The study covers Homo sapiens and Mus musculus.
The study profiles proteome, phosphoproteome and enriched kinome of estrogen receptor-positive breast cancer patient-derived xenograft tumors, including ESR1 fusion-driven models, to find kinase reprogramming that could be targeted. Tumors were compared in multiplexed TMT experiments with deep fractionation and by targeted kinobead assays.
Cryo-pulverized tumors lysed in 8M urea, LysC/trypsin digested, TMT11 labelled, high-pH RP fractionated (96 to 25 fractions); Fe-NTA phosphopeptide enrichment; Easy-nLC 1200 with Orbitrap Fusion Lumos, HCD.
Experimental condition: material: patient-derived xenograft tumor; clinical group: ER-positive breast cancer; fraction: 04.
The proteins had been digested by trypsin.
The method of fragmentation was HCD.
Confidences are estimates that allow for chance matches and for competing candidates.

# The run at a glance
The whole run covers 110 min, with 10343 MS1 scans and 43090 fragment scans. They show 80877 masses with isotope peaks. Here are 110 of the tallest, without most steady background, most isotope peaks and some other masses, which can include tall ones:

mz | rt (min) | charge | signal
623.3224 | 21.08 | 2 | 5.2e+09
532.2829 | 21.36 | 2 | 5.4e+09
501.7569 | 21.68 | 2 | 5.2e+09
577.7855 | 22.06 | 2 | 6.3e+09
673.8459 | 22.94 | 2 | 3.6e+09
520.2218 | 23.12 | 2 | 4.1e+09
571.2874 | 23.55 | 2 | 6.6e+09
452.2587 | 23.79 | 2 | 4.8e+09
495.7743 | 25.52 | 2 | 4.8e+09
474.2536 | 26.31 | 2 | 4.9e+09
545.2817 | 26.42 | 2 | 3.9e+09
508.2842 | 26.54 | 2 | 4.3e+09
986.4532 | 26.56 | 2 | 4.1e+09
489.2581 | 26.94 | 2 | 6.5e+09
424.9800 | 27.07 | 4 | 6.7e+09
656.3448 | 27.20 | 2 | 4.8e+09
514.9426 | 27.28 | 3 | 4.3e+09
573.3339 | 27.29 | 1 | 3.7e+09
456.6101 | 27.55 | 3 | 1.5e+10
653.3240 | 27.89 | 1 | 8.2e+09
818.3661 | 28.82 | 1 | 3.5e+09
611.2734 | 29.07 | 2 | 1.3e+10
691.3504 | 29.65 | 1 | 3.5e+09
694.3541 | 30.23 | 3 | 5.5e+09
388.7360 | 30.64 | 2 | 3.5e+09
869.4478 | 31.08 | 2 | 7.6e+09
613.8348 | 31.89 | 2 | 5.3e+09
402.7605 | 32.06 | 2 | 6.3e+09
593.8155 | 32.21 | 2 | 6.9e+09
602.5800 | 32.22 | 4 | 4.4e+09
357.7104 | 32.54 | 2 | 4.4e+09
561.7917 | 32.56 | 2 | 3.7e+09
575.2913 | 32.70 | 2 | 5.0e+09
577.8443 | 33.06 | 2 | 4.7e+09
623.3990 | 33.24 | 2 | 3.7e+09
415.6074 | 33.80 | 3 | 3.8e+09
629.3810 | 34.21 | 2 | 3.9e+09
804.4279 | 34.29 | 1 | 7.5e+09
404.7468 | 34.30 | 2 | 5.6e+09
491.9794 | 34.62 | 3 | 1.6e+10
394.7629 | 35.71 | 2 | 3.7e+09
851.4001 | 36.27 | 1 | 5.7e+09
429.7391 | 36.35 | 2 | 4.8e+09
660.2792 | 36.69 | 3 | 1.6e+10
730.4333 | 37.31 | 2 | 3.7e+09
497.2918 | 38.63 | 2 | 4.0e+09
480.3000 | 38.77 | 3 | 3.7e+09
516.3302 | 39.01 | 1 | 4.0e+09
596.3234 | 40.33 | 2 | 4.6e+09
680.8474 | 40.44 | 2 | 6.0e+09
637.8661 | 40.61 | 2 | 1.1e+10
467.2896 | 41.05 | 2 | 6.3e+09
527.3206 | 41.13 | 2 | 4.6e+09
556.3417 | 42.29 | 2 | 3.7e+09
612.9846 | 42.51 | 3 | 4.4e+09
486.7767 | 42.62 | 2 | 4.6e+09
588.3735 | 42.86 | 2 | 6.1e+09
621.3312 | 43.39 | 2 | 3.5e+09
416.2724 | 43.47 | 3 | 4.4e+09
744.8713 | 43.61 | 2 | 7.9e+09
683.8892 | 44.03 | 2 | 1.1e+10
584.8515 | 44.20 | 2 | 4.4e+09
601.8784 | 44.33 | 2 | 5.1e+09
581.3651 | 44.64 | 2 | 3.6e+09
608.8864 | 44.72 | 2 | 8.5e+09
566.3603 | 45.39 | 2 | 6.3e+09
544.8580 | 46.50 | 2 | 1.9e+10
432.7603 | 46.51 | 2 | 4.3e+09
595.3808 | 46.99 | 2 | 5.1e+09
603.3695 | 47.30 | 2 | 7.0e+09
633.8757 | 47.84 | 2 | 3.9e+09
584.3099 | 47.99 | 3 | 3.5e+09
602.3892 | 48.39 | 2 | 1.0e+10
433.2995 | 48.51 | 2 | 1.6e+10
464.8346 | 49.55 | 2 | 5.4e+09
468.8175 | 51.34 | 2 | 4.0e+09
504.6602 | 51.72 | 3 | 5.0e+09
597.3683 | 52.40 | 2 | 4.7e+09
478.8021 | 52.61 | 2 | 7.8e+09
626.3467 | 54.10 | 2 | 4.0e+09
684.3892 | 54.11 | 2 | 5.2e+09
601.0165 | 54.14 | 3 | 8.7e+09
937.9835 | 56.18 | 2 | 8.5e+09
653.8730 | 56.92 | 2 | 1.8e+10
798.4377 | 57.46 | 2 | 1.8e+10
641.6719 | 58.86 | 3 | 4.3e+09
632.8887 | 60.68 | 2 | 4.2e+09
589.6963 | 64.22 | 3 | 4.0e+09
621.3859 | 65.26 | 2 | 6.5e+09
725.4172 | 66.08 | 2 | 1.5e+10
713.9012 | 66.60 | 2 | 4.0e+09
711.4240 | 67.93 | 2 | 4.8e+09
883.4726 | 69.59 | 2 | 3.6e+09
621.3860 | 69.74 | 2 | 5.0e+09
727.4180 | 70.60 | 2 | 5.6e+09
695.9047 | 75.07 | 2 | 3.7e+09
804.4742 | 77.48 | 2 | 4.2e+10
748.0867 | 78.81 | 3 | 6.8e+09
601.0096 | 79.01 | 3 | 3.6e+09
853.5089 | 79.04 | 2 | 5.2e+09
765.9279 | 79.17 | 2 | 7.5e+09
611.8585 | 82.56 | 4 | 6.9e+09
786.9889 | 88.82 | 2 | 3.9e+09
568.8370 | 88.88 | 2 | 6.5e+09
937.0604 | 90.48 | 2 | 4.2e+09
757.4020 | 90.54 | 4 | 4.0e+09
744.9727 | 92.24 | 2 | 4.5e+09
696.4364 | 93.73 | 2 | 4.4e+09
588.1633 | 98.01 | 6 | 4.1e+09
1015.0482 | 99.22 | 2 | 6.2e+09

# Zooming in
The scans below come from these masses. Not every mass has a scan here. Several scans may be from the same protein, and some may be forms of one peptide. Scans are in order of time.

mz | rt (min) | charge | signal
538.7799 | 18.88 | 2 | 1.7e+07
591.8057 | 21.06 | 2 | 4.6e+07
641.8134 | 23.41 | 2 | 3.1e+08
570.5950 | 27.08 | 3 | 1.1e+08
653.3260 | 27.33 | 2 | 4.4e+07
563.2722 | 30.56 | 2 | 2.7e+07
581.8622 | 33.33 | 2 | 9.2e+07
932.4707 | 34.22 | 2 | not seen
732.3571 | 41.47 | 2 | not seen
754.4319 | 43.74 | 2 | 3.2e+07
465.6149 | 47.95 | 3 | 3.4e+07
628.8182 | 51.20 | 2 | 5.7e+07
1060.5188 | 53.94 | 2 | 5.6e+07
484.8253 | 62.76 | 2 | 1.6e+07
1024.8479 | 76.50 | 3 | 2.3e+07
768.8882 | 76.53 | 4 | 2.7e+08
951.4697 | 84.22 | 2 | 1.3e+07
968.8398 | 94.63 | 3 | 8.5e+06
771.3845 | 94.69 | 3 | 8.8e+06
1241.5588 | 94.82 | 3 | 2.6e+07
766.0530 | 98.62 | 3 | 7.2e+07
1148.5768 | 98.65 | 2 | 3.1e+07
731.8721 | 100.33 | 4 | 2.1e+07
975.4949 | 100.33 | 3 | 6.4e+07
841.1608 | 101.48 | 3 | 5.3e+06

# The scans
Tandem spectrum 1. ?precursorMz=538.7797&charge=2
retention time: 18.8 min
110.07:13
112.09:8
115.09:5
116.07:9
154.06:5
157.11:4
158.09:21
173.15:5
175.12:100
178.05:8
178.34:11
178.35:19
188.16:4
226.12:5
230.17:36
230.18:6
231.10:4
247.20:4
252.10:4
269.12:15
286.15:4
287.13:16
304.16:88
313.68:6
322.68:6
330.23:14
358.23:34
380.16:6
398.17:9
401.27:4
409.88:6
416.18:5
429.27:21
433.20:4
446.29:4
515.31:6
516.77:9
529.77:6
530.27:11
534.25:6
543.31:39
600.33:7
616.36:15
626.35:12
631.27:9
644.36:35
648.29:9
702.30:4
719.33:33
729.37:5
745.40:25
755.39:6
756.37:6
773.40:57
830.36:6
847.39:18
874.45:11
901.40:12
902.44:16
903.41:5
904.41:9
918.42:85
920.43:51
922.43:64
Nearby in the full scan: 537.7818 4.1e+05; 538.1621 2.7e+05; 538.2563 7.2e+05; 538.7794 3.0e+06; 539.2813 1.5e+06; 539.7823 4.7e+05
Assignment: [TMT6plex]-QANTEER
Est. probability: 0.99
Runners-up: -
Protein: Gelsolin (GSN, P06396, Homo sapiens)
Fragment annotation: 175.12: y1 +R | 304.16: y2 +E | 433.20: y3 +E | 534.25: y4 +T | 648.29: y5 +N | 719.33: y6 +A | 358.23: b1 +[TMT6plex]-Q | 429.27: b2 +A | 543.31: b3 +N | 644.36: b4 +T | 773.40: b5 +E | 902.44: b6 +E | 157.11: y1-18 | 158.09: y1-17 | 286.15: y2-18 | 287.13: y2-17 | 416.18: y3-17 | 631.27: y5-17 | 702.30: y6-17 | 626.35: b4-18 | 755.39: b5-18 | 756.37: b5-17 | 330.23: a1 | 401.27: a2 | 515.31: a3 | 616.36: a4 | 745.40: a5 | 874.45: a6 | 529.77: precursor-18^2 | 530.27: precursor-17^2 | 231.10: TE internal | 112.09: R-17 immonium | 230.17: intact tag

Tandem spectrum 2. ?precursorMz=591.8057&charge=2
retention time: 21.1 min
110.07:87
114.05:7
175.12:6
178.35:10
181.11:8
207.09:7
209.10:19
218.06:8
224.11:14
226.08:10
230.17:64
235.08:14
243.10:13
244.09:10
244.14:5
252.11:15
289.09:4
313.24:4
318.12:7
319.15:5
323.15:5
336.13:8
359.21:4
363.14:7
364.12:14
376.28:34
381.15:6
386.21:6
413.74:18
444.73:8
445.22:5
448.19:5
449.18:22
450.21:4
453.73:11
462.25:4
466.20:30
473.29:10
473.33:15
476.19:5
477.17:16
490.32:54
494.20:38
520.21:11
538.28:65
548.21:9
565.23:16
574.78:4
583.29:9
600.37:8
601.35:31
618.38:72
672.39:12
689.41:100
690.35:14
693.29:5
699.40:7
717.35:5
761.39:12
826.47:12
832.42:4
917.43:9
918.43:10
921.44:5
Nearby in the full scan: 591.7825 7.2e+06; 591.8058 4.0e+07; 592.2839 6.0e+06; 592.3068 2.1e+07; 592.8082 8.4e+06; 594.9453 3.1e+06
Assignment: [Acetyl]-AENHAQNK[TMT6plex]
Est. probability: 0.99
Runners-up: -
Protein: Motile sperm domain-containing protein 2 (MOSPD2, Q8NHP6, Homo sapiens)
Fragment annotation: 376.28: y1 +K[TMT6plex] | 490.32: y2 +N | 618.38: y3 +Q | 689.41: y4 +A | 826.47: y5 +H | 413.74: y5^2 | 114.05: b1 +[Acetyl]-A | 243.10: b2 +E | 494.20: b4 +NH | 565.23: b5 +A | 693.29: b6 +Q | 473.29: y2-17 | 600.37: y3-18 | 601.35: y3-17 | 672.39: y4-17 | 462.25: y6-17^2 | 476.19: b4-18 | 477.17: b4-17 | 548.21: b5-17 | 466.20: a4 | 583.29: precursor-17^2 | 181.11: HA-28 internal | 209.10: HA internal | 224.11: NH-28 internal | 226.08: EN-18 internal | 244.09: EN internal | 252.11: NH internal | 323.15: NHA internal | 363.14: ENH-18 internal | 381.15: ENH internal | 110.07: H immonium | 230.17: intact tag

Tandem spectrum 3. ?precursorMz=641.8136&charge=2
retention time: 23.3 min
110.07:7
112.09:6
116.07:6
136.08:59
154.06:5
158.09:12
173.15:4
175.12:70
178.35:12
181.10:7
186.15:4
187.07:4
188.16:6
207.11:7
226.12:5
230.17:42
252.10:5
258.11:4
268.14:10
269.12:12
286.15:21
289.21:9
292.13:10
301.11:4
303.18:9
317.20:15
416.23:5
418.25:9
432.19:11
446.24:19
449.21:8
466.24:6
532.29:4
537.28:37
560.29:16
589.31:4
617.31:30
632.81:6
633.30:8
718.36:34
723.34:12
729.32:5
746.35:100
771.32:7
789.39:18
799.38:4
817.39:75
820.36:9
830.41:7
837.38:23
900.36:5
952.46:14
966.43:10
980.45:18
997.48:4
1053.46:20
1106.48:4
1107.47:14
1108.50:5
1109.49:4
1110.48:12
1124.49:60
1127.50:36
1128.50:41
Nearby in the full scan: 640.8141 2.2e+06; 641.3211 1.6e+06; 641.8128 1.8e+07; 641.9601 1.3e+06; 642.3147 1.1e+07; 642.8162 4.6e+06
Assignment: [TMT6plex]-SENGEAYQR
Est. probability: 0.99
Runners-up: -
Protein: Zinc transporter ZIP11 (SLC39A11, Q8N1S5, Homo sapiens)
Fragment annotation: 175.12: y1 +R | 303.18: y2 +Q | 466.24: y3 +Y | 537.28: y4 +A | 723.34: y6 +GE | 837.38: y7 +N | 966.43: y8 +E | 317.20: b1 +[TMT6plex]-S | 446.24: b2 +E | 560.29: b3 +N | 617.31: b4 +G | 746.35: b5 +E | 817.39: b6 +A | 980.45: b7 +Y | 1108.50: b8 +Q | 158.09: y1-17 | 286.15: y2-17 | 449.21: y3-17 | 820.36: y7-17 | 729.32: b5-17 | 799.38: b6-18 | 289.21: a1 | 418.25: a2 | 532.29: a3 | 589.31: a4 | 718.36: a5 | 789.39: a6 | 952.46: a7 | 632.81: precursor-18^2 | 633.30: precursor-17^2 | 187.07: GE internal | 258.11: GEA internal | 292.13: YQ internal | 301.11: ENG internal | 112.09: R-17 immonium | 136.08: Y immonium | 230.17: intact tag

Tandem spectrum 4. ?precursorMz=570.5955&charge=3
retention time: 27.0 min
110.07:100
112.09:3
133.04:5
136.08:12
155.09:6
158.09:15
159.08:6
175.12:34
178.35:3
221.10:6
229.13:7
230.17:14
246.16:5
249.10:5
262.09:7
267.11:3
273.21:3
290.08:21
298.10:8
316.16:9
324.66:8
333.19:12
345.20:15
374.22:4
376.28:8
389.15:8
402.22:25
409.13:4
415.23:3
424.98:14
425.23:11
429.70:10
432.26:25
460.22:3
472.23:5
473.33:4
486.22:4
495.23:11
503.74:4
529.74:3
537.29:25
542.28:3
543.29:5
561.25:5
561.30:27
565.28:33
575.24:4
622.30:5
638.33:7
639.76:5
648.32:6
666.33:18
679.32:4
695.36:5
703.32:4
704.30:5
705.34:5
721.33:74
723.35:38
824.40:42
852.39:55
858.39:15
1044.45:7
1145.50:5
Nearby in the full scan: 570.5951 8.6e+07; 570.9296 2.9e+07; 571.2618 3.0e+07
Assignment: [TMT6plex]-DGYTGEHC[Carbamidomethyl]EVSAR
Est. probability: 0.99
Runners-up: -
Protein: Cadherin EGF LAG seven-pass G-type receptor 2 (CELSR2, Q9HCU4, Homo sapiens)
Fragment annotation: 175.12: y1 +R | 246.16: y2 +A | 333.19: y3 +S | 432.26: y4 +V | 561.30: y5 +E | 721.33: y6 +C[Carbamidomethyl] | 858.39: y7 +H | 429.70: y7^2 | 1044.45: y9 +GE | 1145.50: y10 +T | 345.20: b1 +[TMT6plex]-D | 402.22: b2 +G | 565.28: b3 +Y | 666.33: b4 +T | 723.35: b5 +G | 852.39: b6 +E | 495.23: b7^2 +H | 575.24: b8^2 +C[Carbamidomethyl] | 639.76: b9^2 +E | 158.09: y1-17 | 229.13: y2-17 | 316.16: y3-17 | 415.23: y4-17 | 543.29: y5-18 | 703.32: y6-18 | 704.30: y6-17 | 648.32: b4-18 | 705.34: b5-18 | 486.22: b7-18^2 | 374.22: a2 | 537.29: a3 | 638.33: a4 | 695.36: a5 | 824.40: a6 | 159.08: TG internal | 249.10: EH-18 internal | 262.09: C[Carbamidomethyl]E-28 internal | 267.11: EH internal | 290.08: C[Carbamidomethyl]E internal | 298.10: HC[Carbamidomethyl] internal | 389.15: C[Carbamidomethyl]EV internal | 110.07: H immonium | 112.09: R-17 immonium | 133.04: C(cam) immonium | 136.08: Y immonium | 230.17: intact tag

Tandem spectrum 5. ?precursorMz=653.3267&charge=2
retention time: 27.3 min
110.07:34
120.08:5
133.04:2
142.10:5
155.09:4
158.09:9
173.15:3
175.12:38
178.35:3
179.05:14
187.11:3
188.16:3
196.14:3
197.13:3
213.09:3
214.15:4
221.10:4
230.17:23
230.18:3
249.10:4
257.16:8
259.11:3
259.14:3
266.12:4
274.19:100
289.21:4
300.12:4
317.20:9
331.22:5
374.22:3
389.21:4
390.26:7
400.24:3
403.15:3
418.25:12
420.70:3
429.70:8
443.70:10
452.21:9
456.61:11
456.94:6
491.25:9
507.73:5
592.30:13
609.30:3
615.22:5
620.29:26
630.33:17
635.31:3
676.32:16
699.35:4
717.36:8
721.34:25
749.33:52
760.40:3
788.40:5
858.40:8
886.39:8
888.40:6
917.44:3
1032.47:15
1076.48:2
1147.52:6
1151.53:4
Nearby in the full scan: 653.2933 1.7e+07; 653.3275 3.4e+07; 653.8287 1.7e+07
Assignment: [TMT6plex]-STPDSAEDVR
Est. probability: 0.99
Runners-up: -
Protein: Alpha-2-HS-glycoprotein (Ahsg, P29699, Mus musculus)
Fragment annotation: 175.12: y1 +R | 274.19: y2 +V | 389.21: y3 +D | 676.32: y6 +SAE | 888.40: y8 +PD | 317.20: b1 +[TMT6plex]-S | 418.25: b2 +T | 630.33: b4 +PD | 717.36: b5 +S | 788.40: b6 +A | 917.44: b7 +E | 1032.47: b8 +D | 158.09: y1-17 | 257.16: y2-17 | 400.24: b2-18 | 699.35: b5-18 | 289.21: a1 | 390.26: a2 | 760.40: a6 | 213.09: PD internal | 300.12: PDS internal | 403.15: DSAE internal | 615.22: PDSAED internal | 230.17: intact tag

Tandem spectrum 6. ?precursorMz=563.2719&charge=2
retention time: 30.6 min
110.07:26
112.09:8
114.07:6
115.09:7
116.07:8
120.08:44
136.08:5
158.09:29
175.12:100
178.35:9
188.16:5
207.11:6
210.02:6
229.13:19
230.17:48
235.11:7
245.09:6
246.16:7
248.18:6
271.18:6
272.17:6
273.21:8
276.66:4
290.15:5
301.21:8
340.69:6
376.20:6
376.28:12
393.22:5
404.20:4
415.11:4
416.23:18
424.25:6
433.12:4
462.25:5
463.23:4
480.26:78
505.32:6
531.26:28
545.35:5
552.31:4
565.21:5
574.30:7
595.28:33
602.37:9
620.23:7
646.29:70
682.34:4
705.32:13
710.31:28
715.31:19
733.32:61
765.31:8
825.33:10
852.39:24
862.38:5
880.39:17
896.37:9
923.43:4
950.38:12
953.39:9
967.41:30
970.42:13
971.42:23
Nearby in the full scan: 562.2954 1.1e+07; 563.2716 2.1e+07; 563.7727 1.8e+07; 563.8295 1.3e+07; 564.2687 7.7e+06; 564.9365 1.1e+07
Assignment: [TMT6plex]-ADDDSFAR
Est. probability: 0.99
Runners-up: -
Protein: Beta-1,3-galactosyltransferase 6 (B3GALT6, Q96L58, Homo sapiens)
Fragment annotation: 175.12: y1 +R | 246.16: y2 +A | 393.22: y3 +F | 480.26: y4 +S | 595.28: y5 +D | 710.31: y6 +D | 825.33: y7 +D | 301.21: b1 +[TMT6plex]-A | 416.23: b2 +D | 531.26: b3 +D | 646.29: b4 +D | 733.32: b5 +S | 880.39: b6 +F | 158.09: y1-17 | 229.13: y2-17 | 376.20: y3-17 | 462.25: y4-18 | 463.23: y4-17 | 715.31: b5-18 | 862.38: b6-18 | 273.21: a1 | 705.32: a5 | 852.39: a6 | 207.11: SF-28 internal | 235.11: SF internal | 433.12: DDDS internal | 112.09: R-17 immonium | 120.08: F immonium | 230.17: intact tag

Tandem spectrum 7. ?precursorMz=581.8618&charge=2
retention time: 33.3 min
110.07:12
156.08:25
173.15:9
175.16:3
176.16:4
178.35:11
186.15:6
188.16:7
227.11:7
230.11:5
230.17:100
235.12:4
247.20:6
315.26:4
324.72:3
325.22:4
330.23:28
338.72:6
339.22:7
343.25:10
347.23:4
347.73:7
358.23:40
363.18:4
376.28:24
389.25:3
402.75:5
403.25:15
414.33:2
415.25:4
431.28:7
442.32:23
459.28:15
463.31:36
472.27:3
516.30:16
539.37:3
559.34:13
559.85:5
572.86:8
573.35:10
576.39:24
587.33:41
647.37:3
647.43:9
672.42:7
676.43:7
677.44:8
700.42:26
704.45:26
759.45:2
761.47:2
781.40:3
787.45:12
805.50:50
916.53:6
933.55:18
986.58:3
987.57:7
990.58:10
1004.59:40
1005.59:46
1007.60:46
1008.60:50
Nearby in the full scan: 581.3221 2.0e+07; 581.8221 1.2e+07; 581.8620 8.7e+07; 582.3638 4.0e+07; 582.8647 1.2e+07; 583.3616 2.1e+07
Assignment: [TMT6plex]-QTGALSK[TMT6plex]
Est. probability: 0.99
Runners-up: -
Protein: Iron-sulfur clusters transporter ABCB7, mitochondrial (ABCB7, O75027, Homo sapiens)
Fragment annotation: 376.28: y1 +K[TMT6plex] | 463.31: y2 +S | 576.39: y3 +L | 647.43: y4 +A | 704.45: y5 +G | 805.50: y6 +T | 403.25: y6^2 | 358.23: b1 +[TMT6plex]-Q | 459.28: b2 +T | 516.30: b3 +G | 587.33: b4 +A | 700.42: b5 +L | 787.45: b6 +S | 330.23: a1 | 431.28: a2 | 559.34: a4 | 672.42: a5 | 759.45: a6 | 572.86: precursor-18^2 | 573.35: precursor-17^2 | 230.11: TGA internal | 230.17: intact tag

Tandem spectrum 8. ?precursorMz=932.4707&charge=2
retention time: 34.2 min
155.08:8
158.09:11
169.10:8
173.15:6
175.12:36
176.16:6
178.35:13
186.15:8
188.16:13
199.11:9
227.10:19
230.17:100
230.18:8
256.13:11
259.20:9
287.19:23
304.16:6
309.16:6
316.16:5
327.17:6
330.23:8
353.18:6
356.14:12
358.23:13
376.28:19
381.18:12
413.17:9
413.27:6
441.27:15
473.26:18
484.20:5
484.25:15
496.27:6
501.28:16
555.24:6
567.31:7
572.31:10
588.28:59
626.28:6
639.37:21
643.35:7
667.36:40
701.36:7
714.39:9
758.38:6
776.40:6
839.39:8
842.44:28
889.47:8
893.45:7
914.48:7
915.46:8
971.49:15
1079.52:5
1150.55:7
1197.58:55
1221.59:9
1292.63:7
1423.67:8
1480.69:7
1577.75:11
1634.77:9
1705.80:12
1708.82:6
Assignment: [TMT6plex]-GPGPEPEEGAAAAPASAR
Est. probability: 0.99
Runners-up: -
Protein: non-specific serine/threonine protein kinase (Mapkapk2, A0A4P3APB9, Mus musculus)
Fragment annotation: 175.12: y1 +R | 501.28: y5 | 572.31: y6 +A | 643.35: y7 +A | 714.39: y8 +A | 842.44: y10 +GA | 971.49: y11 +E | 1197.58: y13 +PE | 1423.67: y15 +PE | 1480.69: y16 +G | 1577.75: y17 +P | 287.19: b1 +[TMT6plex]-G | 441.27: b3 +PG | 667.36: b5 +PE | 893.45: b7 +PE | 1079.52: b9 +EG | 1150.55: b10 +A | 1221.59: b11 +A | 1292.63: b12 +A | 158.09: y1-17 | 316.16: y3-17 | 484.25: y5-17 | 259.20: a1 | 413.27: a3 | 639.37: a5 | 155.08: PG internal | 169.10: AP internal | 199.11: PE-28 internal | 227.10: PE internal | 256.13: PAS internal | 327.17: APAS internal | 356.14: EPE internal | 381.18: PGPE internal | 413.17: PEEG internal | 484.20: PEEGA internal | 555.24: PEEGAA internal | 230.17: intact tag

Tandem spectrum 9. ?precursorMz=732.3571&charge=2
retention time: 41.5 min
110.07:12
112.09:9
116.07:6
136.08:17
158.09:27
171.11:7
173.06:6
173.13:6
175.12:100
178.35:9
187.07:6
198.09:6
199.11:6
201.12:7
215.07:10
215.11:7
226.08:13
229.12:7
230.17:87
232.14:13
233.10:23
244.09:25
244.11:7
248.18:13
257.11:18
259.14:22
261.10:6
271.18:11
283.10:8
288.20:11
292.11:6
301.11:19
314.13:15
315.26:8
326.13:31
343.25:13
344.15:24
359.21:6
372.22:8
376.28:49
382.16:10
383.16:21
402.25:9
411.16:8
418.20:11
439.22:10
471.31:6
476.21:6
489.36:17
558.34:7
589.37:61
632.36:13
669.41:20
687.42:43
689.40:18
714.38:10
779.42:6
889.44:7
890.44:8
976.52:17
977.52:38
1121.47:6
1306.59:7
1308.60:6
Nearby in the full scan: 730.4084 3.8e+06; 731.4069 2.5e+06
Assignment: [TMT6plex]-IQSYC[Carbamidomethyl]SYTGR
Est. probability: 0.98
Runners-up: -
Protein: Unconventional myosin-IXb (Myo9b, Q9QY06, Mus musculus)
Fragment annotation: 175.12: y1 +R | 232.14: y2 +G | 1121.47: y9 | 343.25: b1 +[TMT6plex]-I | 471.31: b2 +Q | 558.34: b3 +S | 158.09: y1-17 | 215.11: y2-17 | 315.26: a1 | 112.09: R-17 immonium | 136.08: Y immonium | 230.17: intact tag

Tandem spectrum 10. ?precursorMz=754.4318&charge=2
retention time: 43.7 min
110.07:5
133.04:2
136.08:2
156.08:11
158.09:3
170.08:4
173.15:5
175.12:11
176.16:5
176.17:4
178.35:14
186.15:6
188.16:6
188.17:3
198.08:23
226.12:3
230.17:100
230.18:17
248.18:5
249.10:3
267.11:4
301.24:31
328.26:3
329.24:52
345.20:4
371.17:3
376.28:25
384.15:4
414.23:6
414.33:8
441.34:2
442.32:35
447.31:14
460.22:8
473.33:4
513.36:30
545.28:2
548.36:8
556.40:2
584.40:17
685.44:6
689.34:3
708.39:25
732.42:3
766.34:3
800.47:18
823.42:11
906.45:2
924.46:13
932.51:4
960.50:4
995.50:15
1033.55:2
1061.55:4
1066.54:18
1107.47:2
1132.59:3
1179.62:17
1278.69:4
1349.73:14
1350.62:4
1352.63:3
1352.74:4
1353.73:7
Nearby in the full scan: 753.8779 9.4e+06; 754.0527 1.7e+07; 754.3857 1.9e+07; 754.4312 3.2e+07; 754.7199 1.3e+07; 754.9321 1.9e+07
Assignment: [TMT6plex]-VIAATDC[Carbamidomethyl]TAK[TMT6plex]
Est. probability: 0.99
Runners-up: -
Protein: Alpha-2-HS-glycoprotein (Ahsg, P29699, Mus musculus)
Fragment annotation: 376.28: y1 +K[TMT6plex] | 447.31: y2 +A | 548.36: y3 +T | 708.39: y4 +C[Carbamidomethyl] | 823.42: y5 +D | 924.46: y6 +T | 995.50: y7 +A | 1066.54: y8 +A | 1179.62: y9 +I | 329.24: b1 +[TMT6plex]-V | 442.32: b2 +I | 513.36: b3 +A | 584.40: b4 +A | 685.44: b5 +T | 800.47: b6 +D | 960.50: b7 +C[Carbamidomethyl] | 1061.55: b8 +T | 1132.59: b9 +A | 906.45: y6-18 | 301.24: a1 | 414.33: a2 | 556.40: a4 | 932.51: a7 | 1033.55: a8 | 133.04: C(cam) immonium | 230.17: intact tag

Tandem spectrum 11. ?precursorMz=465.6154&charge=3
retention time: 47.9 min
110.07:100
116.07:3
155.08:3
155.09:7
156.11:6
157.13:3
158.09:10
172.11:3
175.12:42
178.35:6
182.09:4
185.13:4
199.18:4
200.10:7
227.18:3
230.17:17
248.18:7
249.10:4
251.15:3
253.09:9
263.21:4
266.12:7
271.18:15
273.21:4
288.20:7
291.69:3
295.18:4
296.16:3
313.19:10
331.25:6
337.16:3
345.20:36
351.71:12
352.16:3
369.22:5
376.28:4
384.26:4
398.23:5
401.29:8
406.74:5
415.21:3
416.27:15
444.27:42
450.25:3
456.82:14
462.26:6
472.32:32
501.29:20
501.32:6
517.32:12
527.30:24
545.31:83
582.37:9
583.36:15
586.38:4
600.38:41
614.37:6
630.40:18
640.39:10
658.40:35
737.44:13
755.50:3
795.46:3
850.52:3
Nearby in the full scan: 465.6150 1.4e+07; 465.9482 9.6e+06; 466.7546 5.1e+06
Assignment: [TMT6plex]-DVTLHQALLR
Est. probability: 0.99
Runners-up: -
Protein: Ran guanine nucleotide release factor (RANGRF, Q9HD47, Homo sapiens)
Fragment annotation: 175.12: y1 +R | 288.20: y2 +L | 401.29: y3 +L | 472.32: y4 +A | 600.38: y5 +Q | 737.44: y6 +H | 369.22: y6^2 | 850.52: y7 +L | 345.20: b1 +[TMT6plex]-D | 444.27: b2 +V | 545.31: b3 +T | 658.40: b4 +L | 795.46: b5 +H | 398.23: b5^2 | 462.26: b6^2 +Q | 158.09: y1-17 | 271.18: y2-17 | 384.26: y3-17 | 583.36: y5-17 | 527.30: b3-18 | 640.39: b4-18 | 416.27: a2 | 517.32: a3 | 630.40: a4 | 157.13: AL-28 internal | 172.11: QA-28 internal | 185.13: AL internal | 199.18: LL-28 internal | 200.10: QA internal | 227.18: LL internal | 251.15: LH internal | 266.12: HQ internal | 313.19: QAL internal | 337.16: HQA internal | 450.25: LHQA internal | 110.07: H immonium | 230.17: intact tag

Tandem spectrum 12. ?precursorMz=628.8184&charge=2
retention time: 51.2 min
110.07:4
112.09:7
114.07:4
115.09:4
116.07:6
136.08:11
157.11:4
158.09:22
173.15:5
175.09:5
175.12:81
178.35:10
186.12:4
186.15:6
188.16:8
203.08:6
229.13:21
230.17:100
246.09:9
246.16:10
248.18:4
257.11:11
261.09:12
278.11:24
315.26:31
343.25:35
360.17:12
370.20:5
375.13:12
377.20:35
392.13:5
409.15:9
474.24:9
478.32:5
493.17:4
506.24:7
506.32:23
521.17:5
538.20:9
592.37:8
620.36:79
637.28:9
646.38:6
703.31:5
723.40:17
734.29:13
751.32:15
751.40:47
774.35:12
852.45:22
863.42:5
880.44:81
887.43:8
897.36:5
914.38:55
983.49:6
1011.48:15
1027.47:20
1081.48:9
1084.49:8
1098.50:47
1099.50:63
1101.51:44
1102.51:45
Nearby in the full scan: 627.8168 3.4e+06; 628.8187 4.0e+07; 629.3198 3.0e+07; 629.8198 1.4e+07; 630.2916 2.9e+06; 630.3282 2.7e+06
Assignment: [TMT6plex]-IYNMEMAR
Est. probability: 0.99
Runners-up: -
Protein: Small ribosomal subunit protein bS21m (MRPS21, P82921, Homo sapiens)
Fragment annotation: 175.12: y1 +R | 246.16: y2 +A | 377.20: y3 +M | 506.24: y4 +E | 637.28: y5 +M | 751.32: y6 +N | 914.38: y7 +Y | 343.25: b1 +[TMT6plex]-I | 506.32: b2 +Y | 620.36: b3 +N | 751.40: b4 +M | 880.44: b5 +E | 1011.48: b6 +M | 157.11: y1-18 | 158.09: y1-17 | 229.13: y2-17 | 360.17: y3-17 | 734.29: y6-17 | 897.36: y7-17 | 863.42: b5-17 | 315.26: a1 | 478.32: a2 | 592.37: a3 | 723.40: a4 | 852.45: a5 | 983.49: a6 | 175.09: MA-28 internal | 203.08: MA internal | 246.09: NM internal | 261.09: ME internal | 278.11: YN internal | 375.13: NME internal | 392.13: MEM internal | 409.15: YNM internal | 538.20: YNME internal | 112.09: R-17 immonium | 136.08: Y immonium | 230.17: intact tag

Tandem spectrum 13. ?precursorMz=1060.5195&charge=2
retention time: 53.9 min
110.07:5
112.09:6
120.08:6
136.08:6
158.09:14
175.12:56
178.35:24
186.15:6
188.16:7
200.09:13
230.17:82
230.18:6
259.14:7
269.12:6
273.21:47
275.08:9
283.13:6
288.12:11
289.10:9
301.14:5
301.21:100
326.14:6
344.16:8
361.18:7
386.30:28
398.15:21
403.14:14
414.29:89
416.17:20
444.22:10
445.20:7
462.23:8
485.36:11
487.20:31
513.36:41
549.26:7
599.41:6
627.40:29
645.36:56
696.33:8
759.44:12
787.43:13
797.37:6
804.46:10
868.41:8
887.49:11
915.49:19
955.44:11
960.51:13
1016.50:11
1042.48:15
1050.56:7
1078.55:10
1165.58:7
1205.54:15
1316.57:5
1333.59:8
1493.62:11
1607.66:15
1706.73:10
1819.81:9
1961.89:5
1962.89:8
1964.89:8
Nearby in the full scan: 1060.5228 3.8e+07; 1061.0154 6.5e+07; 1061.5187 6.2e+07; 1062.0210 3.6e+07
Assignment: [TMT6plex]-ALVNC[Carbamidomethyl]QYSSATFSTGER
Est. probability: 0.99
Runners-up: -
Protein: Exosome complex component RRP41 (EXOSC4, Q9NPD3, Homo sapiens)
Fragment annotation: 175.12: y1 +R | 361.18: y3 +GE | 462.23: y4 +T | 549.26: y5 +S | 696.33: y6 +F | 797.37: y7 +T | 868.41: y8 +A | 955.44: y9 +S | 1042.48: y10 +S | 1205.54: y11 +Y | 1333.59: y12 +Q | 1493.62: y13 +C[Carbamidomethyl] | 1607.66: y14 +N | 1706.73: y15 +V | 1819.81: y16 +L | 301.21: b1 +[TMT6plex]-A | 414.29: b2 +L | 513.36: b3 +V | 627.40: b4 +N | 787.43: b5 +C[Carbamidomethyl] | 915.49: b6 +Q | 1078.55: b7 +Y | 1165.58: b8 +S | 158.09: y1-17 | 344.16: y3-17 | 444.22: y4-18 | 445.20: y4-17 | 1316.57: y12-17 | 273.21: a1 | 386.30: a2 | 485.36: a3 | 599.41: a4 | 759.44: a5 | 887.49: a6 | 1050.56: a7 | 275.08: NC[Carbamidomethyl] internal | 288.12: TGE internal | 289.10: C[Carbamidomethyl]Q internal | 403.14: NC[Carbamidomethyl]Q internal | 112.09: R-17 immonium | 120.08: F immonium | 136.08: Y immonium | 230.17: intact tag

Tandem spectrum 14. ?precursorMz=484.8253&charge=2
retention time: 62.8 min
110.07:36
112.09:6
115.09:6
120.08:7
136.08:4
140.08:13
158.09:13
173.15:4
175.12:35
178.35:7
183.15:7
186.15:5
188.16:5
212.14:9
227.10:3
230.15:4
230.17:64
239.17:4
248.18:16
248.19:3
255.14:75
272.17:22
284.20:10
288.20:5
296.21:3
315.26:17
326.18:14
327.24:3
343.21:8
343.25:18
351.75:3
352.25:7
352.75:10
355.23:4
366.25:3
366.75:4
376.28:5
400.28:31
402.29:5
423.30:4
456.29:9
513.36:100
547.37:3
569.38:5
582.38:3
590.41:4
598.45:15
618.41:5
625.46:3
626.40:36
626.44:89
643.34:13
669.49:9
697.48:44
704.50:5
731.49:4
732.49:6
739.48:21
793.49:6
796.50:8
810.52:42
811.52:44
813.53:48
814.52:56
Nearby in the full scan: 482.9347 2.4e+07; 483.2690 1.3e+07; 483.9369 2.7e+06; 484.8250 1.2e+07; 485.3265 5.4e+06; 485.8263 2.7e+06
Assignment: [TMT6plex]-LGLLAPR
Est. probability: 0.99
Runners-up: -
Protein: GAS2-like protein 1 (GAS2L1, Q99501, Homo sapiens)
Fragment annotation: 175.12: y1 +R | 272.17: y2 +P | 343.21: y3 +A | 456.29: y4 +L | 569.38: y5 +L | 626.40: y6 +G | 343.25: b1 +[TMT6plex]-L | 400.28: b2 +G | 513.36: b3 +L | 626.44: b4 +L | 697.48: b5 +A | 158.09: y1-17 | 255.14: y2-17 | 326.18: y3-17 | 315.26: a1 | 598.45: a4 | 669.49: a5 | 284.20: GLL internal | 355.23: GLLA internal | 112.09: R-17 immonium | 230.17: intact tag

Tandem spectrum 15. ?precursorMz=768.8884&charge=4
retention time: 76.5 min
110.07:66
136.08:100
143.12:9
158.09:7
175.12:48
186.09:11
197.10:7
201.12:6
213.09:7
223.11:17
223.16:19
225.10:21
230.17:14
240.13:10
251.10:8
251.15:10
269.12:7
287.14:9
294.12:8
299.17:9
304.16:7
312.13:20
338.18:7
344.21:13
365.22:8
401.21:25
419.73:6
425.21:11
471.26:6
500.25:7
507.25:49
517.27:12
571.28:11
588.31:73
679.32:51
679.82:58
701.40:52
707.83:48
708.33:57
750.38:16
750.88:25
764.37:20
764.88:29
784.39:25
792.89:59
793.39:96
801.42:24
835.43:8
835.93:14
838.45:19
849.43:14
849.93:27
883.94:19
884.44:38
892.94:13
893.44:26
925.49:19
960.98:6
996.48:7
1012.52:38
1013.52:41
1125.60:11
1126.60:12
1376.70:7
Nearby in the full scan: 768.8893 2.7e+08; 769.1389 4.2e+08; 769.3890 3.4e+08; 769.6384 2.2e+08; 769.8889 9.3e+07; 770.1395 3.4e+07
Assignment: [TMT6plex]-NWRDPDQTDGLGLSYLSSHIANVER
Est. probability: 0.99
Runners-up: -
Protein: Gelsolin (GSN, P06396, Homo sapiens)
Fragment annotation: 175.12: y1 +R | 304.16: y2 +E | 517.27: y4 +NV | 588.31: y5 +A | 701.40: y6 +I | 838.45: y7 +H | 419.73: y7^2 | 925.49: y8 +S | 1012.52: y9 +S | 1125.60: y10 +L | 344.21: b1 +[TMT6plex]-N | 801.42: b4 +WRD | 401.21: b4^2 | 507.25: b6^2 +PD | 571.28: b7^2 +Q | 679.32: b9^2 +TD | 707.83: b10^2 +G | 764.37: b11^2 +L | 792.89: b12^2 +G | 849.43: b13^2 +L | 892.94: b14^2 +S | 158.09: y1-17 | 287.14: y2-17 | 500.25: y4-17 | 784.39: b4-17 | 996.48: b6-17 | 883.94: b14-18^2 | 186.09: AN internal | 197.10: SH-28 internal | 201.12: LS internal | 213.09: DP internal | 223.11: SY-28 internal | 223.16: HI-28 internal | 225.10: SH internal | 251.10: SY internal | 251.15: HI internal | 294.12: SSH-18 internal | 299.17: IAN internal | 312.13: SSH internal | 338.18: SHI internal | 425.21: LSSH internal | 110.07: H immonium | 136.08: Y immonium | 230.17: intact tag | 679.82: b9^2+i | 708.33: b10^2+i | 764.88: b11^2+i | 793.39: b12^2+i | 849.93: b13^2+i | 884.44: b14-18^2+i | 893.44: b14^2+i | 1013.52: y9+i | 1126.60: y10+i

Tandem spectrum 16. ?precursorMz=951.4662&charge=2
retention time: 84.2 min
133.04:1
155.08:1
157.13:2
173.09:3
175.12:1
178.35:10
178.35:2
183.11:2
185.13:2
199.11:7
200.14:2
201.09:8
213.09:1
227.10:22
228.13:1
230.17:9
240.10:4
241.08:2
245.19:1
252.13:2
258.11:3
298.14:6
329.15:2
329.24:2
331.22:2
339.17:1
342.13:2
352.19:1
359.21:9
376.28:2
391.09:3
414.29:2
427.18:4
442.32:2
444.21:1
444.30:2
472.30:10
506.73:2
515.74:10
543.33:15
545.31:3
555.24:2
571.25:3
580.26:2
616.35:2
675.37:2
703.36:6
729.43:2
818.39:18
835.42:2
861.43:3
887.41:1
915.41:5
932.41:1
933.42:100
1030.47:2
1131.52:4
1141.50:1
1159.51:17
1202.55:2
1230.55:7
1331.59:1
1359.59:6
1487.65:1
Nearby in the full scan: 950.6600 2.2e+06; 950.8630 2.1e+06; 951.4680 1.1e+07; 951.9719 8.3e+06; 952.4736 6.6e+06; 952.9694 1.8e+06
Assignment: [TMT6plex]-ELAC[Carbamidomethyl]DDPEAEQVALL
Est. probability: 0.99
Runners-up: -
Protein: Alpha-2-HS-glycoprotein (Ahsg, P29699, Mus musculus)
Fragment annotation: 245.19: y2 +LL | 359.21: b1 +[TMT6plex]-E | 472.30: b2 +L | 543.33: b3 +A | 703.36: b4 +C[Carbamidomethyl] | 818.39: b5 +D | 933.42: b6 +D | 1030.47: b7 +P | 1159.51: b8 +E | 1230.55: b9 +A | 1359.59: b10 +E | 1487.65: b11 +Q | 915.41: b6-18 | 1141.50: b8-18 | 331.22: a1 | 444.30: a2 | 675.37: a4 | 1131.52: a8 | 1202.55: a9 | 1331.59: a10 | 157.13: LA-28 internal | 173.09: EA-28 internal | 185.13: LA internal | 199.11: PE-28 internal | 200.14: QV-28 internal | 201.09: EA internal | 213.09: DP internal | 227.10: PE internal | 228.13: QV internal | 240.10: EQ-18 internal | 258.11: EQ internal | 298.14: PEA internal | 329.15: AEQ internal | 342.13: DPE internal | 391.09: C[Carbamidomethyl]DD internal | 427.18: PEAE internal | 555.24: PEAEQ internal | 133.04: C(cam) immonium | 230.17: intact tag

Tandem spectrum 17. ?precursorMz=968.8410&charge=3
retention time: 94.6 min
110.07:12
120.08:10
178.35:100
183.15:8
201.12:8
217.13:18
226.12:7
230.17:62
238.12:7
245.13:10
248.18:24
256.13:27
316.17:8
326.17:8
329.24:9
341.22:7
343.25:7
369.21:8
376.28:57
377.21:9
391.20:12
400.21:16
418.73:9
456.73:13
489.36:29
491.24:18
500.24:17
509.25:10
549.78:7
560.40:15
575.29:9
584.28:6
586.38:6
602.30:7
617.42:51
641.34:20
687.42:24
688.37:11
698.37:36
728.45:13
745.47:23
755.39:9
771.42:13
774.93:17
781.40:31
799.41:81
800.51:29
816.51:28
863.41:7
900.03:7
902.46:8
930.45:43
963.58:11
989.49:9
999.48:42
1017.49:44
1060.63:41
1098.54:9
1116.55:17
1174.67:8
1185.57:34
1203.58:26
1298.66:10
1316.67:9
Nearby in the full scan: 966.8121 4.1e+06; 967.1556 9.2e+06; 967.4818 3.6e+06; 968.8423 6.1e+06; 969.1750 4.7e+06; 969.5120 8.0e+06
Assignment: [TMT6plex]-VSN[Ammonia-loss]GAGTMSVSLVADENPFAQGALK[TMT6plex]
Est. probability: 0.70
Runners-up: anything else, 0.30
Protein: Gelsolin (GSN, P06396, Homo sapiens), if the peptide is right
Fragment annotation: 376.28: y1 +K[TMT6plex] | 489.36: y2 +L | 560.40: y3 +A | 617.42: y4 +G | 745.47: y5 +Q | 816.51: y6 +A | 963.58: y7 +F | 1060.63: y8 +P | 1174.67: y9 +N | 329.24: b1 +[TMT6plex]-V | 641.34: b5 | 698.37: b6 +G | 799.41: b7 +T | 930.45: b8 +M | 1017.49: b9 +S | 1116.55: b10 +V | 1203.58: b11 +S | 1316.67: b12 +L | 728.45: y5-17 | 781.40: b7-18 | 999.48: b9-18 | 1098.54: b10-18 | 1185.57: b11-18 | 1298.66: b12-18 | 771.42: a7 | 902.46: a8 | 989.49: a9 | 201.12: SL internal | 217.13: PF-28 internal | 245.13: PF internal | 316.17: PFA internal | 120.08: F immonium | 230.17: intact tag

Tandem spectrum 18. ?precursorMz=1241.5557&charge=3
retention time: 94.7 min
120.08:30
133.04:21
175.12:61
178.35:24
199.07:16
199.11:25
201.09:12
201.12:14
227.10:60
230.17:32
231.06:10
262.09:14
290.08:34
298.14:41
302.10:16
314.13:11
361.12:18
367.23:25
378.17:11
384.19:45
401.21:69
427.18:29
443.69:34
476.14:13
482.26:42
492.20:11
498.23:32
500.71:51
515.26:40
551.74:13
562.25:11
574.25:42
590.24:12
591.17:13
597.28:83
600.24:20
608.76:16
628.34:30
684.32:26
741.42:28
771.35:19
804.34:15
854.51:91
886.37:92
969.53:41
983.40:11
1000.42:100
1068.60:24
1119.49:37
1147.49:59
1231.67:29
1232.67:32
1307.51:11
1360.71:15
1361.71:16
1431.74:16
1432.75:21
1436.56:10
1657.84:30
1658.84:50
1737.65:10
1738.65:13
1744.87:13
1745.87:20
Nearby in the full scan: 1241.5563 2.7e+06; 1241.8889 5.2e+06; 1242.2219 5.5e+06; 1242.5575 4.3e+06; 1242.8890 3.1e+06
Assignment: [TMT6plex]-HDDSSDNFC[Carbamidomethyl]EADDIQSPEAEYVDLLLNPER
Est. probability: 0.99
Runners-up: -
Protein: ERO1-like protein alpha (ERO1A, Q96HE7, Homo sapiens)
Fragment annotation: 175.12: y1 +R | 401.21: y3 +PE | 515.26: y4 +N | 628.34: y5 +L | 741.42: y6 +L | 854.51: y7 +L | 969.53: y8 +D | 1068.60: y9 +V | 1231.67: y10 +Y | 1360.71: y11 +E | 1431.74: y12 +A | 1657.84: y14 +PE | 1744.87: y15 +S | 367.23: b1 +[TMT6plex]-H | 482.26: b2 +D | 597.28: b3 +D | 684.32: b4 +S | 771.35: b5 +S | 886.37: b6 +D | 443.69: b6^2 | 1000.42: b7 +N | 500.71: b7^2 | 1147.49: b8 +F | 574.25: b8^2 | 1307.51: b9 +C[Carbamidomethyl] | 1436.56: b10 +E | 1737.65: b13 +ADD | 384.19: y3-17 | 498.23: y4-17 | 492.20: b7-17^2 | 1119.49: a8 | 199.11: PE-28 internal | 201.09: EA internal | 227.10: PE internal | 231.06: DD internal | 262.09: C[Carbamidomethyl]E-28 internal | 290.08: C[Carbamidomethyl]E internal | 298.14: PEA internal | 302.10: ADD internal | 314.13: SPE internal | 361.12: C[Carbamidomethyl]EA internal | 378.17: YVD internal | 427.18: PEAE internal | 476.14: C[Carbamidomethyl]EAD internal | 590.24: PEAEY internal | 120.08: F immonium | 133.04: C(cam) immonium | 230.17: intact tag | 1232.67: y10+i | 1361.71: y11+i | 1432.75: y12+i | 1658.84: y14+i | 1738.65: b13+i | 1745.87: y15+i

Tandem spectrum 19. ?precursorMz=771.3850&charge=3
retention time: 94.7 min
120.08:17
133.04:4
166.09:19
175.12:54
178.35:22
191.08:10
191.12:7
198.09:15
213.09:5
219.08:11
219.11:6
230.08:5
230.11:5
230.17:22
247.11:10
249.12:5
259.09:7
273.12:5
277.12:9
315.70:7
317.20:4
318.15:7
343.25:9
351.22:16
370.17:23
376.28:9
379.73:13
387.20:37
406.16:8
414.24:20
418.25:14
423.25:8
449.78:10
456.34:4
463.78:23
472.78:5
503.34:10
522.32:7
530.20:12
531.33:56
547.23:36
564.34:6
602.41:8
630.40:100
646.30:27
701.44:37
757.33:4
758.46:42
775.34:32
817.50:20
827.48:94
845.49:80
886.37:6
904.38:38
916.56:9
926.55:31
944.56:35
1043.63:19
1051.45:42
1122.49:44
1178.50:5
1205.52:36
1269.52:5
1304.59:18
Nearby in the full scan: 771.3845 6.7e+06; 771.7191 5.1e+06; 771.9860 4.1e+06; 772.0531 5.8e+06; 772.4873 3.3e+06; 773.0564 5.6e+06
Assignment: [TMT6plex]-STLVAGSVVM[Oxidation]AFEEVC[Carbamidomethyl]PDR
Est. probability: 0.99
Runners-up: -
Protein: AP-3 complex subunit beta-1 (AP3B1, O00203, Homo sapiens)
Fragment annotation: 175.12: y1 +R | 387.20: y3 +PD | 547.23: y4 +C[Carbamidomethyl] | 646.30: y5 +V | 775.34: y6 +E | 904.38: y7 +E | 1051.45: y8 +F | 1122.49: y9 +A | 1269.52: y10 +M[Oxidation] | 317.20: b1 +[TMT6plex]-S | 418.25: b2 +T | 531.33: b3 +L | 630.40: b4 +V | 701.44: b5 +A | 758.46: b6 +G | 845.49: b7 +S | 944.56: b8 +V | 1043.63: b9 +V | 273.12: y2-17 | 370.17: y3-17 | 530.20: y4-17 | 757.33: y6-18 | 886.37: y7-18 | 1205.52: y10-64 | 1304.59: y11-64 | 827.48: b7-18 | 926.55: b8-18 | 503.34: a3 | 602.41: a4 | 817.50: a7 | 916.56: a8 | 191.08: M[Oxidation]A-28 internal | 191.12: AF-28 internal | 213.09: PD internal | 219.08: M[Oxidation]A internal | 219.11: AF internal | 247.11: VM[Oxidation] internal | 249.12: FE-28 internal | 259.09: EE internal | 277.12: FE internal | 318.15: VM[Oxidation]A internal | 406.16: FEE internal | 120.08: F immonium | 133.04: C(cam) immonium | 230.17: intact tag

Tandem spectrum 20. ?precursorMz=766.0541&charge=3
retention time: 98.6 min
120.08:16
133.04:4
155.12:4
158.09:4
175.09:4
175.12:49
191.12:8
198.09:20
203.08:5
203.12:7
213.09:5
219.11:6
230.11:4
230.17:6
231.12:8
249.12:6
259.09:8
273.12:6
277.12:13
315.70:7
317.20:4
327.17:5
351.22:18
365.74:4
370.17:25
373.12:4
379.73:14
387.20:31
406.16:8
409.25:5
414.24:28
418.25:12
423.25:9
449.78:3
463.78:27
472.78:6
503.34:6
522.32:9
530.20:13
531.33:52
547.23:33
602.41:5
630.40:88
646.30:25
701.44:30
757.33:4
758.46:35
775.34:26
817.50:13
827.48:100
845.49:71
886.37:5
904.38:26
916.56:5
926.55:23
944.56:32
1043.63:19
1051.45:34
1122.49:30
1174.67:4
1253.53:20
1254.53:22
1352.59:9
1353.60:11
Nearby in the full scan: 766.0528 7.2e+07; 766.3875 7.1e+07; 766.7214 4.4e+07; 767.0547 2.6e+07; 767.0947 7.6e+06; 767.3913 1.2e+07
Against scan 19, this peptide measures about 15.99 Da lighter. Recurring here: scan 19's y1, y3, y4, y5, y6, y7, y8 and y9. Shifted by that mass: that scan's y10 to 1253.53.
Assignment: [TMT6plex]-STLVAGSVVMAFEEVC[Carbamidomethyl]PDR
Est. probability: 0.99
Runners-up: -
Protein: AP-3 complex subunit beta-1 (AP3B1, O00203, Homo sapiens)
Fragment annotation: 175.12: y1 +R | 387.20: y3 +PD | 547.23: y4 +C[Carbamidomethyl] | 646.30: y5 +V | 775.34: y6 +E | 904.38: y7 +E | 1051.45: y8 +F | 1122.49: y9 +A | 1253.53: y10 +M | 1352.59: y11 +V | 317.20: b1 +[TMT6plex]-S | 418.25: b2 +T | 531.33: b3 +L | 630.40: b4 +V | 701.44: b5 +A | 758.46: b6 +G | 845.49: b7 +S | 944.56: b8 +V | 1043.63: b9 +V | 1174.67: b10 +M | 158.09: y1-17 | 273.12: y2-17 | 370.17: y3-17 | 530.20: y4-17 | 757.33: y6-18 | 886.37: y7-18 | 827.48: b7-18 | 926.55: b8-18 | 503.34: a3 | 602.41: a4 | 817.50: a7 | 916.56: a8 | 175.09: MA-28 internal | 191.12: AF-28 internal | 203.08: MA internal | 203.12: VM-28 internal | 213.09: PD internal | 219.11: AF internal | 231.12: VM internal | 249.12: FE-28 internal | 259.09: EE internal | 277.12: FE internal | 373.12: C[Carbamidomethyl]PD internal | 406.16: FEE internal | 120.08: F immonium | 133.04: C(cam) immonium | 230.17: intact tag | 1254.53: y10+i | 1353.60: y11+i

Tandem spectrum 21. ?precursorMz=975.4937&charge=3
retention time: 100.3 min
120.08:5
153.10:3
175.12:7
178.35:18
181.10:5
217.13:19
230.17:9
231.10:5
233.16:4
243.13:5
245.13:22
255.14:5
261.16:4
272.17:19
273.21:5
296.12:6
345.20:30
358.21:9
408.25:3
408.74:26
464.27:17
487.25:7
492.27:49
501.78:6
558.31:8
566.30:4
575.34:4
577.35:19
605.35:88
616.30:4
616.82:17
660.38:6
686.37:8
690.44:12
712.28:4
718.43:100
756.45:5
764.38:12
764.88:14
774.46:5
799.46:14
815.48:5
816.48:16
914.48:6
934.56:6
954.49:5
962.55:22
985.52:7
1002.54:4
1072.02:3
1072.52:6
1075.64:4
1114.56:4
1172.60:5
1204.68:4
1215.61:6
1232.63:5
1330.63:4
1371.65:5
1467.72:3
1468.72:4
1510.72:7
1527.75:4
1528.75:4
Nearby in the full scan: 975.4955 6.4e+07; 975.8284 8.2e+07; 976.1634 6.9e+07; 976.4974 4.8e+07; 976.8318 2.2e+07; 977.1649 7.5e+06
Assignment: [TMT6plex]-DFLLPFLEEPM[Oxidation]DTEADLQFRPR
Est. probability: 0.99
Runners-up: -
Protein: 26S proteasome non-ATPase regulatory subunit 3 (PSMD3, O43242, Homo sapiens)
Fragment annotation: 175.12: y1 +R | 272.17: y2 +P | 575.34: y4 +FR | 816.48: y6 +LQ | 408.74: y6^2 | 1002.54: y8 +AD | 501.78: y8^2 | 566.30: y9^2 +E | 1232.63: y10 +T | 616.82: y10^2 | 345.20: b1 +[TMT6plex]-D | 492.27: b2 +F | 605.35: b3 +L | 718.43: b4 +L | 815.48: b5 +P | 962.55: b6 +F | 1075.64: b7 +L | 1204.68: b8 +E | 255.14: y2-17 | 558.31: y4-17 | 686.37: y5-17 | 799.46: y6-17 | 914.48: y7-17 | 985.52: y8-17 | 1114.56: y9-17 | 1215.61: y10-17 | 1330.63: y11-17 | 1527.75: y13-64 | 464.27: a2 | 577.35: a3 | 690.44: a4 | 934.56: a6 | 217.13: PF-28 internal | 231.10: TE internal | 233.16: FL-28 internal | 243.13: LE internal | 245.13: PF internal | 261.16: FL internal | 358.21: LPF internal | 487.25: PFLE internal | 616.30: PFLEE internal | 120.08: F immonium | 230.17: intact tag | 1528.75: y13-64+i

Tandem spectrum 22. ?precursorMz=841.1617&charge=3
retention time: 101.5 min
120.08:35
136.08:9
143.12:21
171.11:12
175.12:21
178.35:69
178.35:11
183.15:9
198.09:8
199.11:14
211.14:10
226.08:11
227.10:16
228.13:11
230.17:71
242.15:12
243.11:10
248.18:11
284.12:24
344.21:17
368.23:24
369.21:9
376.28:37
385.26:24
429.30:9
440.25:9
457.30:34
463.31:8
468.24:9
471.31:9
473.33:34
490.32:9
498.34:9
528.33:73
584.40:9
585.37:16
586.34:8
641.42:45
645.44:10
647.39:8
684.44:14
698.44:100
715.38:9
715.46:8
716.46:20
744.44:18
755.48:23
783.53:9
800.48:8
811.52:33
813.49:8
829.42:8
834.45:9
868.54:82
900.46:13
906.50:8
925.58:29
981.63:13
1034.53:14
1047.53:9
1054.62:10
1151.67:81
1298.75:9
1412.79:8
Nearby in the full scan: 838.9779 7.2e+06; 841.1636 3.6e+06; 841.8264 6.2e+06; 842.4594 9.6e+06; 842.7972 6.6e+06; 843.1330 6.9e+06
Assignment: [TMT6plex]-NLAIGIGIQNFPEGLAVSLPLR
Est. probability: 0.99
Runners-up: -
Protein: Zinc transporter ZIP11 (SLC39A11, Q8N1S5, Homo sapiens)
Fragment annotation: 175.12: y1 +R | 385.26: y3 +PL | 498.34: y4 +L | 585.37: y5 +S | 684.44: y6 +V | 755.48: y7 +A | 925.58: y9 +GL | 1054.62: y10 +E | 1151.67: y11 +P | 1298.75: y12 +F | 1412.79: y13 +N | 344.21: b1 +[TMT6plex]-N | 457.30: b2 +L | 528.33: b3 +A | 641.42: b4 +I | 698.44: b5 +G | 811.52: b6 +I | 868.54: b7 +G | 981.63: b8 +I | 368.23: y3-17 | 429.30: a2 | 783.53: a6 | 143.12: IG-28 internal | 171.11: IG internal | 183.15: LP-28 internal | 199.11: PE-28 internal | 211.14: LP internal | 227.10: PE internal | 228.13: GIG internal | 242.15: IQ internal | 243.11: QN internal | 284.12: PEG internal | 468.24: PEGLA internal | 120.08: F immonium | 230.17: intact tag

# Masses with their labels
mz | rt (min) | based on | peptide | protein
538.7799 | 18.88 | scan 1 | [TMT6plex]-QANTEER | GSN
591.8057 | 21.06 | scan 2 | [Acetyl]-AENHAQNK[TMT6plex] | MOSPD2
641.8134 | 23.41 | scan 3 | [TMT6plex]-SENGEAYQR | SLC39A11
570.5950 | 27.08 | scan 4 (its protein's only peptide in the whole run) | [TMT6plex]-DGYTGEHC[Carbamidomethyl]EVSAR | CELSR2 (rests on one peptide)
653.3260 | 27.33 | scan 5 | [TMT6plex]-STPDSAEDVR | Ahsg
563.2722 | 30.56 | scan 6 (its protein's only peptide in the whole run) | [TMT6plex]-ADDDSFAR | B3GALT6 (rests on one peptide)
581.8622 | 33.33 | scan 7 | [TMT6plex]-QTGALSK[TMT6plex] | ABCB7
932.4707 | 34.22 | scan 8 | [TMT6plex]-GPGPEPEEGAAAAPASAR | Mapkapk2
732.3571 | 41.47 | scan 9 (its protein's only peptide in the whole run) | [TMT6plex]-IQSYC[Carbamidomethyl]SYTGR | Myo9b (rests on one peptide)
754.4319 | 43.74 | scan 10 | [TMT6plex]-VIAATDC[Carbamidomethyl]TAK[TMT6plex] | Ahsg
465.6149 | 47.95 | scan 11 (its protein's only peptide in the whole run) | [TMT6plex]-DVTLHQALLR | RANGRF (rests on one peptide)
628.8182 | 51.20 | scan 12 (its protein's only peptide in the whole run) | [TMT6plex]-IYNMEMAR | MRPS21 (rests on one peptide)
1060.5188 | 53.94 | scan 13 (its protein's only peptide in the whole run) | [TMT6plex]-ALVNC[Carbamidomethyl]QYSSATFSTGER | EXOSC4 (rests on one peptide)
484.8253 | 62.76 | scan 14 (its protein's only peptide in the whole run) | [TMT6plex]-LGLLAPR | GAS2L1 (rests on one peptide)
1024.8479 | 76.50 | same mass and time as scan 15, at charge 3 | [TMT6plex]-NWRDPDQTDGLGLSYLSSHIANVER | GSN
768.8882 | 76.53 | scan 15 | [TMT6plex]-NWRDPDQTDGLGLSYLSSHIANVER | GSN
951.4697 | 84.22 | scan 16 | [TMT6plex]-ELAC[Carbamidomethyl]DDPEAEQVALL | Ahsg
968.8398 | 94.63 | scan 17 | [TMT6plex]-VSN[Ammonia-loss]GAGTMSVSLVADENPFAQGALK[TMT6plex] (uncertain) | GSN, if the peptide is right
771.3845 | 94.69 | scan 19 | [TMT6plex]-STLVAGSVVM[Oxidation]AFEEVC[Carbamidomethyl]PDR | AP3B1
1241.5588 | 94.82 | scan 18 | [TMT6plex]-HDDSSDNFC[Carbamidomethyl]EADDIQSPEAEYVDLLLNPER | ERO1A
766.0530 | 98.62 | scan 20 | [TMT6plex]-STLVAGSVVMAFEEVC[Carbamidomethyl]PDR | AP3B1
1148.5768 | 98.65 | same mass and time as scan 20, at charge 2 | [TMT6plex]-STLVAGSVVMAFEEVC[Carbamidomethyl]PDR | AP3B1
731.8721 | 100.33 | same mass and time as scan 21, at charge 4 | [TMT6plex]-DFLLPFLEEPM[Oxidation]DTEADLQFRPR | PSMD3
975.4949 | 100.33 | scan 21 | [TMT6plex]-DFLLPFLEEPM[Oxidation]DTEADLQFRPR | PSMD3
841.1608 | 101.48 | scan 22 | [TMT6plex]-NLAIGIGIQNFPEGLAVSLPLR | SLC39A11

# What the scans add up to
- Scans 1 and 15: 2 peptides of Gelsolin (GSN, P06396, Homo sapiens). These scans cover residues 349-355 and 395-419 of its 782 residues. Scan 17 may belong here too.
- Scans 3 and 22: 2 peptides of Zinc transporter ZIP11 (SLC39A11, Q8N1S5, Homo sapiens). These scans cover residues 153-161 and 232-253 of its 342 residues.
- Scans 5, 10 and 16: 3 peptides of Alpha-2-HS-glycoprotein (Ahsg, P29699, Mus musculus). These scans cover residues 29-43, 134-143 and 202-211 of its 345 residues.